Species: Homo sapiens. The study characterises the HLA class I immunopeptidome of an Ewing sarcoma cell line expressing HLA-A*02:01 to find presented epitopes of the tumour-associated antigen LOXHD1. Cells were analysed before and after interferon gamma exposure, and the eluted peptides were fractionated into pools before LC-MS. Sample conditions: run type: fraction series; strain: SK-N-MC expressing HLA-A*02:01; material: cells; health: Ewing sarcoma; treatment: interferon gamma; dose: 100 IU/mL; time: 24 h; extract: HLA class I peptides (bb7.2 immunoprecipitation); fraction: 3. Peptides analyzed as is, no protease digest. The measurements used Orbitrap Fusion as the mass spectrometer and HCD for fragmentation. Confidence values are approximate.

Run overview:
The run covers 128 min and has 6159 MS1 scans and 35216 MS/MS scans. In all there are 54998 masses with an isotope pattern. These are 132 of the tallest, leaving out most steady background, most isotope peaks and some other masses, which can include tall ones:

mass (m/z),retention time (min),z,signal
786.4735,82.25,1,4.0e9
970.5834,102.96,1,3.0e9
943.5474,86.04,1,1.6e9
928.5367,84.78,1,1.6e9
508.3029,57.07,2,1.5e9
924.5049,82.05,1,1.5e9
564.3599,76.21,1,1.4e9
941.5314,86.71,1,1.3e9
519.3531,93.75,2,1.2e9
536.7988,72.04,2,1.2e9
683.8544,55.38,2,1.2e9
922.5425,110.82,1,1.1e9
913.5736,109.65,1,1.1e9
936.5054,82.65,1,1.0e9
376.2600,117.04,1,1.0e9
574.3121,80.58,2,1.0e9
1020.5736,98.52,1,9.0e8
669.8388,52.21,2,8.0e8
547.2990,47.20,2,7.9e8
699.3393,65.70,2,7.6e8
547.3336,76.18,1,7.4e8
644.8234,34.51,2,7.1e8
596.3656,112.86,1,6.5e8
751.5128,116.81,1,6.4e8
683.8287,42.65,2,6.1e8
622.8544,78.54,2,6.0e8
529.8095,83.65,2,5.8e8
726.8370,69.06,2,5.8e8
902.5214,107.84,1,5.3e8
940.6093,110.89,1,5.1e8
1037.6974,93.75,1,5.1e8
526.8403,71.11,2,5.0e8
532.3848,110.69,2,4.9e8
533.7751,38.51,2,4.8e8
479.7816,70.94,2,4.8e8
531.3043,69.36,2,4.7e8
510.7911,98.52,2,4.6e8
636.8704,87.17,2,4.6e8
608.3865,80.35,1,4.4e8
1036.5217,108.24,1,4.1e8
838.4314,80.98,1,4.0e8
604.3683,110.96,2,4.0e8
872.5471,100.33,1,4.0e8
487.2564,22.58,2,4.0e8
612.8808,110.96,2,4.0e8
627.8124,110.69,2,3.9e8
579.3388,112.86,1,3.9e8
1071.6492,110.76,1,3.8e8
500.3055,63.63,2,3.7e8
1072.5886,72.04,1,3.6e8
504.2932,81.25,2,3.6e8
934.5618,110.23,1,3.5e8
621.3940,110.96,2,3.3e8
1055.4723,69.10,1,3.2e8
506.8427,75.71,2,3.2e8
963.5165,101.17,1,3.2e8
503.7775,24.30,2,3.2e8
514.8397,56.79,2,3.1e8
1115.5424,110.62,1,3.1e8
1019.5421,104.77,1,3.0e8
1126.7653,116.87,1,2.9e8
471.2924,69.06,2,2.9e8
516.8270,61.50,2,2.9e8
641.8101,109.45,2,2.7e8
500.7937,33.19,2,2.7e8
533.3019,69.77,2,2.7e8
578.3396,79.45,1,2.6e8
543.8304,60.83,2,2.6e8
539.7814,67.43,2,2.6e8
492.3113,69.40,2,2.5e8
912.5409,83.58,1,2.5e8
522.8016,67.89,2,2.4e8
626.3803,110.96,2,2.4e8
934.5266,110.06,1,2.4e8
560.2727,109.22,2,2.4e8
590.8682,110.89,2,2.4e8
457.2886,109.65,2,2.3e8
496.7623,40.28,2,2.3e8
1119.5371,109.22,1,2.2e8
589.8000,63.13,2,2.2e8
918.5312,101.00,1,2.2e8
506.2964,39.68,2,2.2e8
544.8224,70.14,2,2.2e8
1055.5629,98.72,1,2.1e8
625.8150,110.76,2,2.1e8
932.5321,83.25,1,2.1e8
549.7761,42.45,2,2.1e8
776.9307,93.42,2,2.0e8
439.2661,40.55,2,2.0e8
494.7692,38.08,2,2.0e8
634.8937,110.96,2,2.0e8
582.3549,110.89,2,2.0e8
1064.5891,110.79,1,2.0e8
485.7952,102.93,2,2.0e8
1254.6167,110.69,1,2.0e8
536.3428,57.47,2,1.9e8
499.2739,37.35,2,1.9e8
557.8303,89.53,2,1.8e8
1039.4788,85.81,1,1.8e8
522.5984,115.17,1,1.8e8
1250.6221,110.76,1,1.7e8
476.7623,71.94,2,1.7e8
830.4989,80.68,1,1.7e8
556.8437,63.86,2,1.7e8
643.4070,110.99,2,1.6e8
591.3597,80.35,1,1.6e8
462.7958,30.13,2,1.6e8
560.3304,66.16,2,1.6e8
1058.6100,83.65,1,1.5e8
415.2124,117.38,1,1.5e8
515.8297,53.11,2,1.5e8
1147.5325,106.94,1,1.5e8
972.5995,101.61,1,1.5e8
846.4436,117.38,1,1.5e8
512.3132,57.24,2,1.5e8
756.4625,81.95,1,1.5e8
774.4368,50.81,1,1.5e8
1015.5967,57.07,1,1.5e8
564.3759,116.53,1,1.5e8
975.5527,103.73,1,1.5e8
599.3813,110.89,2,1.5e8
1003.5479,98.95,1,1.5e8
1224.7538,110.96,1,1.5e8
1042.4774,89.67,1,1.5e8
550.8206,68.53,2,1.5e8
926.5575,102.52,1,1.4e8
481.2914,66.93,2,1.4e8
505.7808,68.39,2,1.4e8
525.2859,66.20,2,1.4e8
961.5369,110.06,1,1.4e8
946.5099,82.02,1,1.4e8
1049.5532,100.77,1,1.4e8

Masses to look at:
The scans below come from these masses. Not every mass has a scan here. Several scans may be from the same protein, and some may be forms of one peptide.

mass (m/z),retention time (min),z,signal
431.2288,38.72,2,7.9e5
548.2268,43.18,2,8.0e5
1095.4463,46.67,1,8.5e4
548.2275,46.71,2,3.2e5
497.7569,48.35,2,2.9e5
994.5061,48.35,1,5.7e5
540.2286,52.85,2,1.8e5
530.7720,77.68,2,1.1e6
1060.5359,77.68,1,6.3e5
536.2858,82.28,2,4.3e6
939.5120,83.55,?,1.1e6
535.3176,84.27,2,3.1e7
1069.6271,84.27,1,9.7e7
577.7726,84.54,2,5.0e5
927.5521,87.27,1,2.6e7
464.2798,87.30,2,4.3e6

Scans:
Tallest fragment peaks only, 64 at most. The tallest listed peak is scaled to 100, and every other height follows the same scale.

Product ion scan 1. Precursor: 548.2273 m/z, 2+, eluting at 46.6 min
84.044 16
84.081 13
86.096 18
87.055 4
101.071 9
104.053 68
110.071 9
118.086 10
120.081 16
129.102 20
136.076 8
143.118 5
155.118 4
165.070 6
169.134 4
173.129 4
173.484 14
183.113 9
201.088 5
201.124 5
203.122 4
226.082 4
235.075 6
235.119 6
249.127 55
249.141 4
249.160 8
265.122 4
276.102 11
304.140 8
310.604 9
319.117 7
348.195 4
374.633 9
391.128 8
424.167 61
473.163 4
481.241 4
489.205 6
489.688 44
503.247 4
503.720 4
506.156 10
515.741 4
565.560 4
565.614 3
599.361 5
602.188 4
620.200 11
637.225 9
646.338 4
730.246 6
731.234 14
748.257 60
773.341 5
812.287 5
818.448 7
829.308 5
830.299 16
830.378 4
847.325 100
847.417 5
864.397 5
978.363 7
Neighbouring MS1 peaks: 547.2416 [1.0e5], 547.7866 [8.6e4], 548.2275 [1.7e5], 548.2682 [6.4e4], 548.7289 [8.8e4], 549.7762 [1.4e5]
Candidates: {"M[Oxidation]QDDNQVMV": "firm"}
From: DNA replication licensing factor MCM3 (MCM3, P25205)
Peak labels: 118.086 (y1) | 249.127 (y2) | 348.195 (y3) | 276.102 (b2) | 391.128 (b3) | 506.156 (b4) | 620.200 (b5) | 748.257 (b6) | 847.325 (b7) | 978.363 (b8) | 602.188 (b5-H2O) | 730.246 (b6-H2O) | 731.234 (b6-NH3) | 829.308 (b7-H2O) | 830.299 (b7-NH3) | 473.163 (internal QDDN) | 84.044 (Q-NH3 immonium) | 87.055 (N immonium) | 101.071 (Q immonium) | 104.053 (M immonium)

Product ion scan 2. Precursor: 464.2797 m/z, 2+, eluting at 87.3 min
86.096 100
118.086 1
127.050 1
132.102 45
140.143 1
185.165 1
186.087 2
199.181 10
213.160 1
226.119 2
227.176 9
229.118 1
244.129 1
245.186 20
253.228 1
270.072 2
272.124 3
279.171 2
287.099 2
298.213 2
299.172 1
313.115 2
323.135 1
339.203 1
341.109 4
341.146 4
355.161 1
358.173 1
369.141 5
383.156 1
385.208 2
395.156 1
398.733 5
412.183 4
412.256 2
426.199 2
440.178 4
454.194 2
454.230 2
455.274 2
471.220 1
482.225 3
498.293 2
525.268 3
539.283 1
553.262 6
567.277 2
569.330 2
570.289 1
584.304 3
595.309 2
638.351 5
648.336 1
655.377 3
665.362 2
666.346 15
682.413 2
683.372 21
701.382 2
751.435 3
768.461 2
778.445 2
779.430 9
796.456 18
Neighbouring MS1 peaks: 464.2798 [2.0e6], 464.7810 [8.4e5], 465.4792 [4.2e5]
Candidates: {"ILANDGVLL": "firm"}
From: Proteasome subunit alpha type-4 (PSMA4, P25789)
Peak labels: 132.102 (y1) | 245.186 (y2) | 701.382 (y7) | 227.176 (b2) | 298.213 (b3) | 412.256 (b4) | 584.304 (b6) | 683.372 (b7) | 796.456 (b8) | 498.293 (y5-H2O) | 567.277 (b6-NH3) | 665.362 (b7-H2O) | 666.346 (b7-NH3) | 778.445 (b8-H2O) | 779.430 (b8-NH3) | 199.181 (a2) | 655.377 (a7) | 768.461 (a8) | 455.274 (prec-H2O²⁺) | 185.165 (internal VL-CO) | 186.087 (internal AN) | 213.160 (internal VL) | 272.124 (internal DGV) | 287.099 (internal NDG) | 299.172 (internal LAN) | 385.208 (internal DGVL) | 86.096 (L/I immonium)

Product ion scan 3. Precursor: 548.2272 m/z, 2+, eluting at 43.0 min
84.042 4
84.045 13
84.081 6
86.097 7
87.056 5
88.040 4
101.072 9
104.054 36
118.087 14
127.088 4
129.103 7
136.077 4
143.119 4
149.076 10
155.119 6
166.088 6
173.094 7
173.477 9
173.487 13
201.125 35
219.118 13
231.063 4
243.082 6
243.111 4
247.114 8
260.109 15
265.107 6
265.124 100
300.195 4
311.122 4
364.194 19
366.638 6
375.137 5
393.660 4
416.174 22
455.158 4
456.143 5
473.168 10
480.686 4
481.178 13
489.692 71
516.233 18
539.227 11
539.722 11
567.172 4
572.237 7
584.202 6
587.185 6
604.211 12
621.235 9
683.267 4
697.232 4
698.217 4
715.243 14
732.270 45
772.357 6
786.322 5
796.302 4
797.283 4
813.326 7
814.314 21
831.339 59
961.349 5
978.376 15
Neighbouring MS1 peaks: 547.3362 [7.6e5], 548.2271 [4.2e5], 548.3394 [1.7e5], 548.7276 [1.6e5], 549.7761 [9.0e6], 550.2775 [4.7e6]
Candidates: {"MQDDNQVM[Oxidation]V": "firm"}
From: DNA replication licensing factor MCM3 (MCM3, P25205)
Peak labels: 118.087 (y1) | 265.124 (y2) | 364.194 (y3) | 260.109 (b2) | 375.137 (b3) | 604.211 (b5) | 732.270 (b6) | 831.339 (b7) | 978.376 (b8) | 201.125 (y2-CH4SO) | 247.114 (y2-H2O) | 300.195 (y3-CH4SO) | 772.357 (y7-CH4SO) | 243.082 (b2-NH3) | 587.185 (b5-NH3) | 715.243 (b6-NH3) | 813.326 (b7-H2O) | 814.314 (b7-NH3) | 961.349 (b8-NH3) | 516.233 (prec-CH4SO²⁺) | 539.227 (prec-H2O²⁺) | 539.722 (prec-NH3²⁺) | 231.063 (internal DD) | 243.111 (internal NQ) | 473.168 (internal QDDN) | 84.045 (Q-NH3 immonium) | 87.056 (N immonium) | 88.040 (D immonium) | 101.072 (Q immonium) | 104.054 (M immonium)

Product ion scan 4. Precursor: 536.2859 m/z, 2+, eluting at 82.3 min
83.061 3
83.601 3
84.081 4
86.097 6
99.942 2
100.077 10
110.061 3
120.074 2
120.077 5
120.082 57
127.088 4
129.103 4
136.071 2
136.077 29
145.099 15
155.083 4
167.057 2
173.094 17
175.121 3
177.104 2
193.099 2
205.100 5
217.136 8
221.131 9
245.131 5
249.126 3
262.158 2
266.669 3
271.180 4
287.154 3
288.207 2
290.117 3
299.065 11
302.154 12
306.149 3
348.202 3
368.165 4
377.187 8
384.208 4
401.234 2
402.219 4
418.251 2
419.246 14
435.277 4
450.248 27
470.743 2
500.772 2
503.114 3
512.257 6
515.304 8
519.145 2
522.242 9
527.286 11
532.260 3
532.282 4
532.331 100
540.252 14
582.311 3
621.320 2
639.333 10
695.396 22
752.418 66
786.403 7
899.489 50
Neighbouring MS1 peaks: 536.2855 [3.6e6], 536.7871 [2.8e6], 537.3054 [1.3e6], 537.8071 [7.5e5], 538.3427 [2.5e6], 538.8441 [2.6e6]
Candidates: {"ATFGYPFRL": "firm"}
From: Synaptophysin-like protein 1 (SYPL1, Q16563)
Peak labels: 288.207 (y2) | 435.277 (y3) | 532.331 (y4) | 266.669 (y4²⁺) | 695.396 (y5) | 348.202 (y5²⁺) | 752.418 (y6) | 899.489 (y7) | 450.248 (y7²⁺) | 500.772 (y8²⁺) | 173.094 (b2) | 377.187 (b4) | 540.252 (b5) | 470.743 (b8²⁺) | 271.180 (y2-NH3) | 418.251 (y3-NH3) | 515.304 (y4-NH3) | 155.083 (b2-H2O) | 302.154 (b3-H2O) | 522.242 (b5-H2O) | 145.099 (a2) | 512.257 (a5) | 527.286 (prec-H2O²⁺) | 177.104 (internal FG-CO) | 205.100 (internal FG) | 217.136 (internal PF-CO) | 221.131 (internal TF-CO) | 245.131 (internal PF) | 249.126 (internal TF) | 306.149 (internal TFG) | 368.165 (internal FGY) | 401.234 (internal PFR) | 86.097 (L/I immonium) | 120.082 (F immonium) | 136.077 (Y immonium)

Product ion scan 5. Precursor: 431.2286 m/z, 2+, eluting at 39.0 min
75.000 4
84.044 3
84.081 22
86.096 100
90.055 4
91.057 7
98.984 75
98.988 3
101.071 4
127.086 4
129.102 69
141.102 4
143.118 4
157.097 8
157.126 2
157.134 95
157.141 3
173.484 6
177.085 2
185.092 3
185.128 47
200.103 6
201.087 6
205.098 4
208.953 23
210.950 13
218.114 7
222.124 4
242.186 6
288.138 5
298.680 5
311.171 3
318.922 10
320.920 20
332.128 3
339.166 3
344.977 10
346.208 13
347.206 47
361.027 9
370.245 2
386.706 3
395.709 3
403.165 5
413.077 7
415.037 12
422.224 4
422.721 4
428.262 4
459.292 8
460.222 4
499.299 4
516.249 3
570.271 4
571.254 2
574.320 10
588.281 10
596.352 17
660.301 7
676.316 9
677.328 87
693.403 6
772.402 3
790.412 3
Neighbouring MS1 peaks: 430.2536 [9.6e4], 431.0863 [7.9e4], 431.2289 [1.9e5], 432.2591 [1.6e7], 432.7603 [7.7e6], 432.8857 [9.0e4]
Candidates: {"ALCDIKQA": "firm"}
From: Proteasome subunit alpha type-4 (PSMA4, P25789)
Peak labels: 90.055 (y1) | 218.114 (y2) | 346.208 (y3) | 459.292 (y4) | 574.320 (y5) | 677.328 (y6) | 339.166 (y6²⁺) | 790.412 (y7) | 395.709 (y7²⁺) | 185.128 (b2) | 288.138 (b3) | 403.165 (b4) | 516.249 (b5) | 772.402 (b7) | 386.706 (b7²⁺) | 200.103 (y2-H2O) | 201.087 (y2-NH3) | 660.301 (y6-NH3) | 157.134 (a2) | 422.224 (prec-H2O²⁺) | 242.186 (internal IK) | 332.128 (internal LCD) | 370.245 (internal IKQ) | 460.222 (internal CDIK) | 84.044 (Q-NH3 immonium) | 84.081 (K-NH3 immonium) | 86.096 (L/I immonium) | 101.071 (Q immonium)

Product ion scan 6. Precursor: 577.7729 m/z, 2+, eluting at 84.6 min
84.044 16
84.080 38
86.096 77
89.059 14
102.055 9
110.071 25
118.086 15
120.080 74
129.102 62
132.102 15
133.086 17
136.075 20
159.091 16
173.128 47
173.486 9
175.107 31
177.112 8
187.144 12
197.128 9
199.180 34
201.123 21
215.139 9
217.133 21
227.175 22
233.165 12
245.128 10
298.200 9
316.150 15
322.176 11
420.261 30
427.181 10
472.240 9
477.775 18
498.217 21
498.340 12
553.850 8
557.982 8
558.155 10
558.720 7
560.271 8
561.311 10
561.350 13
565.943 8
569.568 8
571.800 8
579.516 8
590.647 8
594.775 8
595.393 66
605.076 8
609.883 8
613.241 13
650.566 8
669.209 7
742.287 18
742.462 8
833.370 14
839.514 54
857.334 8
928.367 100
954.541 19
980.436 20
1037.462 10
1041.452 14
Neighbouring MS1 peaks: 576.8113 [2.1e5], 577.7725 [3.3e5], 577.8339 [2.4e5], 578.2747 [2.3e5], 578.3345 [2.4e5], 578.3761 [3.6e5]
Candidates: {"FIDEEQAFGV": "good"}
From: Protein PRRC2B (PRRC2B, Q5JSZ5)
Peak labels: 118.086 (y1) | 175.107 (y2) | 322.176 (y3) | 833.370 (b7) | 980.436 (b8) | 1037.462 (b9) | 233.165 (a2) | 84.044 (E-H2O immonium) | 86.096 (L/I immonium) | 102.055 (E immonium) | 120.080 (F immonium)

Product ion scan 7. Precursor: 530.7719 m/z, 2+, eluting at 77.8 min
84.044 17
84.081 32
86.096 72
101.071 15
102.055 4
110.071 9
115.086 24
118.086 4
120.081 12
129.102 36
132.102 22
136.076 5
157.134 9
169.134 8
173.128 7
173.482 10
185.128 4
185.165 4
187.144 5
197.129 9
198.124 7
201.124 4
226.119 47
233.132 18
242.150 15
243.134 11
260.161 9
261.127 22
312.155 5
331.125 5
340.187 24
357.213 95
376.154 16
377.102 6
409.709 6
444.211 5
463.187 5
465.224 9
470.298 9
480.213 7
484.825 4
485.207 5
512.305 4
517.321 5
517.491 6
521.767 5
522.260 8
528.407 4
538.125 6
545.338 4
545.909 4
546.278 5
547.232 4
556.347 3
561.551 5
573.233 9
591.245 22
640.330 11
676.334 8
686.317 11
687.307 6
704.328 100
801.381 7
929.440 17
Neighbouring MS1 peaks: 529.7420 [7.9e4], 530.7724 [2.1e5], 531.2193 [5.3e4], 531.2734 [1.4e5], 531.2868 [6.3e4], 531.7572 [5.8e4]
Candidates: {"M[Oxidation]LDSQLPQL": "firm"}
From: Protein PRRC2B (PRRC2B, Q5JSZ5)
Peak labels: 132.102 (y1) | 260.161 (y2) | 357.213 (y3) | 470.298 (y4) | 261.127 (b2) | 376.154 (b3) | 463.187 (b4) | 591.245 (b5) | 704.328 (b6) | 801.381 (b7) | 929.440 (b8) | 242.150 (y2-H2O) | 243.134 (y2-NH3) | 340.187 (y3-NH3) | 197.129 (b2-CH4SO) | 312.155 (b3-CH4SO) | 573.233 (b5-H2O) | 640.330 (b6-CH4SO) | 686.317 (b6-H2O) | 687.307 (b6-NH3) | 233.132 (a2) | 676.334 (a6) | 521.767 (prec-H2O²⁺) | 522.260 (prec-NH3²⁺) | 198.124 (internal PQ-CO) | 226.119 (internal PQ) | 331.125 (internal DSQ) | 444.211 (internal LDSQ) | 84.044 (Q-NH3 immonium) | 86.096 (L/I immonium) | 101.071 (Q immonium)

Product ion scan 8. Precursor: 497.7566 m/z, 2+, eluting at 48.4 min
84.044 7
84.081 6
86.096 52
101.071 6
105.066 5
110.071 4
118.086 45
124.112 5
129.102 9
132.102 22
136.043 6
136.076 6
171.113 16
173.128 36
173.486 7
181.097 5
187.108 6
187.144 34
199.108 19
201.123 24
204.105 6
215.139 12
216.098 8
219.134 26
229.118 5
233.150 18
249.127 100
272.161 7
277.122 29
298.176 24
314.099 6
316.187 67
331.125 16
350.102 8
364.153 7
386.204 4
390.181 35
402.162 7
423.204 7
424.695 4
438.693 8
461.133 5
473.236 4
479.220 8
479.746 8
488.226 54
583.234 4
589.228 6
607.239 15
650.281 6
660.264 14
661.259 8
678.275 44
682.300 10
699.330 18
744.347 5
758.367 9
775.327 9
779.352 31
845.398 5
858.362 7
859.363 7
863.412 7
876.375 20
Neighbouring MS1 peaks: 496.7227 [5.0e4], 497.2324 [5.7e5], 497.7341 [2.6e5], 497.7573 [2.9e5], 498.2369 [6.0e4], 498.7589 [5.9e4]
Candidates: {"SLANSSTTTL": "firm"}
From: Protein PRRC2B (PRRC2B, Q5JSZ5)
Peak labels: 132.102 (y1) | 233.150 (y2) | 201.123 (b2) | 272.161 (b3) | 386.204 (b4) | 473.236 (b5) | 863.412 (b9) | 215.139 (y2-H2O) | 316.187 (y3-H2O) | 744.347 (b8-H2O) | 845.398 (b9-H2O) | 173.128 (a2) | 86.096 (L/I immonium)

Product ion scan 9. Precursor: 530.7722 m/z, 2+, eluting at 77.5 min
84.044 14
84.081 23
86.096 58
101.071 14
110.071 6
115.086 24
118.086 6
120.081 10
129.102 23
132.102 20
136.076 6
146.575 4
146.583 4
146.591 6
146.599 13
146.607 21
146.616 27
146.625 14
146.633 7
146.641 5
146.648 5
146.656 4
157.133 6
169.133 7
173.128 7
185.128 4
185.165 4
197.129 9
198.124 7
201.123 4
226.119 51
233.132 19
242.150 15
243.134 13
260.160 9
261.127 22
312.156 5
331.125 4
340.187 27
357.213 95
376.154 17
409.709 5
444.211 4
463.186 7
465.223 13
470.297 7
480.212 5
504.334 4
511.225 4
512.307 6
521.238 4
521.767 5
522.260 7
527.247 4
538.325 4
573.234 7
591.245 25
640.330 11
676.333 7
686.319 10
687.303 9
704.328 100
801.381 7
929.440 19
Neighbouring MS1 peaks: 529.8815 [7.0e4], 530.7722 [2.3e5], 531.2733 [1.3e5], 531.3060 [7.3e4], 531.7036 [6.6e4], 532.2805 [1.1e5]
Same precursor as scan 7 and at about the same time. The peaks in common include scan 7's b5, b6, b7, b8, y1, y2, y3 and y4.
Candidates: {"M[Oxidation]LDSQLPQL": "firm"}
From: Protein PRRC2B (PRRC2B, Q5JSZ5)
Peak labels: 132.102 (y1) | 260.160 (y2) | 357.213 (y3) | 470.297 (y4) | 261.127 (b2) | 376.154 (b3) | 463.186 (b4) | 591.245 (b5) | 704.328 (b6) | 801.381 (b7) | 929.440 (b8) | 242.150 (y2-H2O) | 243.134 (y2-NH3) | 340.187 (y3-NH3) | 197.129 (b2-CH4SO) | 312.156 (b3-CH4SO) | 527.247 (b5-CH4SO) | 573.234 (b5-H2O) | 640.330 (b6-CH4SO) | 686.319 (b6-H2O) | 687.303 (b6-NH3) | 233.132 (a2) | 676.333 (a6) | 521.767 (prec-H2O²⁺) | 522.260 (prec-NH3²⁺) | 198.124 (internal PQ-CO) | 226.119 (internal PQ) | 331.125 (internal DSQ) | 444.211 (internal LDSQ) | 84.044 (Q-NH3 immonium) | 86.096 (L/I immonium) | 101.071 (Q immonium)

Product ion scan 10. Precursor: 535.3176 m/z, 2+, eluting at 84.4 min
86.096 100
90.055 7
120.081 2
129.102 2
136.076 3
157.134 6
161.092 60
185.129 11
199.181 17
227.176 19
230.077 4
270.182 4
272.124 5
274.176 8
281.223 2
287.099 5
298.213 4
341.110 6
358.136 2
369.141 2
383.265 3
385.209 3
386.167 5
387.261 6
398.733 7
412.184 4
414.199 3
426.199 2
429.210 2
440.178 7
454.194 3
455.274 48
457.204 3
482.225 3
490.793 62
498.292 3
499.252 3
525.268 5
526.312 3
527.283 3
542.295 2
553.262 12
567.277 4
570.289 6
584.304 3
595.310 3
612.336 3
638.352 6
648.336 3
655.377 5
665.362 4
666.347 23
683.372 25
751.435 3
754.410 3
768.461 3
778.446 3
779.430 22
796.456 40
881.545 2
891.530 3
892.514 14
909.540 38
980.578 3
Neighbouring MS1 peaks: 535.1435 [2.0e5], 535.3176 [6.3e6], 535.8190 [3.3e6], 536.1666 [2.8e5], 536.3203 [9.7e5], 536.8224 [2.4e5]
Compared with scan 2, this peptide measures about 142.08 Da heavier. Recurring here: scan 2's b2, b3, b6, b7 and b8. Moved by the same mass: that scan's y1 to 274.176 (y3 here), y2 to 387.261 (y4 here).
Candidates: {"ILANDGVLLAA": "firm"}
From: Proteasome subunit alpha type-4 (PSMA4, P25789)
Peak labels: 90.055 (y1) | 161.092 (y2) | 274.176 (y3) | 387.261 (y4) | 227.176 (b2) | 298.213 (b3) | 527.283 (b5) | 584.304 (b6) | 683.372 (b7) | 796.456 (b8) | 909.540 (b9) | 980.578 (b10) | 754.410 (y8-H2O) | 567.277 (b6-NH3) | 665.362 (b7-H2O) | 666.347 (b7-NH3) | 778.446 (b8-H2O) | 779.430 (b8-NH3) | 891.530 (b9-H2O) | 892.514 (b9-NH3) | 199.181 (a2) | 655.377 (a7) | 768.461 (a8) | 881.545 (a9) | 526.312 (prec-H2O²⁺) | 157.134 (internal LA-CO) | 185.129 (internal LA) | 230.077 (internal ND) | 270.182 (internal GVL) | 272.124 (internal DGV) | 287.099 (internal NDG) | 358.136 (internal ANDG) | 383.265 (internal GVLL) | 385.209 (internal DGVL) | 386.167 (internal NDGV) | 414.199 (internal LAND) | 86.096 (L/I immonium)

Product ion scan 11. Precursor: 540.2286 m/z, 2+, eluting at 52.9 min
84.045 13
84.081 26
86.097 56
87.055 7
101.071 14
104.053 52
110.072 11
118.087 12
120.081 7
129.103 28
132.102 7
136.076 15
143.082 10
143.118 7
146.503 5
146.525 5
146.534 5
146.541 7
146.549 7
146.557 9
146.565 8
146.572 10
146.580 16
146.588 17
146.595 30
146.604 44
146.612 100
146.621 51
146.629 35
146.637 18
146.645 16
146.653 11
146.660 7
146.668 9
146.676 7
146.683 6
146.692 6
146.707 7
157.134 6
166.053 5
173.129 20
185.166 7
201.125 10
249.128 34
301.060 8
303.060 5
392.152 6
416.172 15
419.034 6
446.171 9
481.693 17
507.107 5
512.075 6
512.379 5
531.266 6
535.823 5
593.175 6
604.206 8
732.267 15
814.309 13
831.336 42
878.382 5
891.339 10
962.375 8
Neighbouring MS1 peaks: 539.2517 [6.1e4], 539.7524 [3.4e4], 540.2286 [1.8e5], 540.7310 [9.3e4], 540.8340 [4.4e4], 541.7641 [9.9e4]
Relative to scan 3, this peptide measures about 16.00 Da lighter. Recurring here: scan 3's b5, b6, b7 and y1. Moved by the same mass: scan 3's b8 to 962.375, y2 to 249.128.
Candidates: {"MQDDNQVMV": "firm"}
From: DNA replication licensing factor MCM3 (MCM3, P25205)
Peak labels: 118.087 (y1) | 249.128 (y2) | 604.206 (b5) | 732.267 (b6) | 831.336 (b7) | 962.375 (b8) | 814.309 (b7-NH3) | 84.045 (Q-NH3 immonium) | 87.055 (N immonium) | 101.071 (Q immonium) | 104.053 (M immonium)

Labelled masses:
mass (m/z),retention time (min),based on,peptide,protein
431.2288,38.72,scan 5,ALCDIKQA,PSMA4
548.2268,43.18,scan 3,MQDDNQVM[Oxidation]V,MCM3
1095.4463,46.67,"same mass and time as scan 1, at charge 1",M[Oxidation]QDDNQVMV,MCM3
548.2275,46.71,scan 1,M[Oxidation]QDDNQVMV,MCM3
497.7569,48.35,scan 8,SLANSSTTTL,PRRC2B
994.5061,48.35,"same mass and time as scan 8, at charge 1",SLANSSTTTL,PRRC2B
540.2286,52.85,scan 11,MQDDNQVMV,MCM3
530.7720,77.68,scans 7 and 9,M[Oxidation]LDSQLPQL,PRRC2B
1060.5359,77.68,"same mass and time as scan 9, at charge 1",M[Oxidation]LDSQLPQL,PRRC2B
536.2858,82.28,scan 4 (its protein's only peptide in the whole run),ATFGYPFRL,SYPL1 (rests on one peptide)
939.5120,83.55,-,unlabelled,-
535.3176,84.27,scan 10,ILANDGVLLAA,PSMA4
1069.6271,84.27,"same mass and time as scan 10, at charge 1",ILANDGVLLAA,PSMA4
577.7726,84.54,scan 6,FIDEEQAFGV,PRRC2B
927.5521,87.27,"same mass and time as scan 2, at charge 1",ILANDGVLL,PSMA4
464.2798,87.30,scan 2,ILANDGVLL,PSMA4

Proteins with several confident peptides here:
- Scans 2, 5 and 10: 3 peptides of Proteasome subunit alpha type-4 (PSMA4, P25789). These scans cover residues 37-47 and 113-120 of its 261 residues.
- Scans 6, 7, 8 and 9: 3 peptides of Protein PRRC2B (PRRC2B, Q5JSZ5). These scans cover residues 994-1003, 1051-1060 and 2068-2076 of its 2229 residues.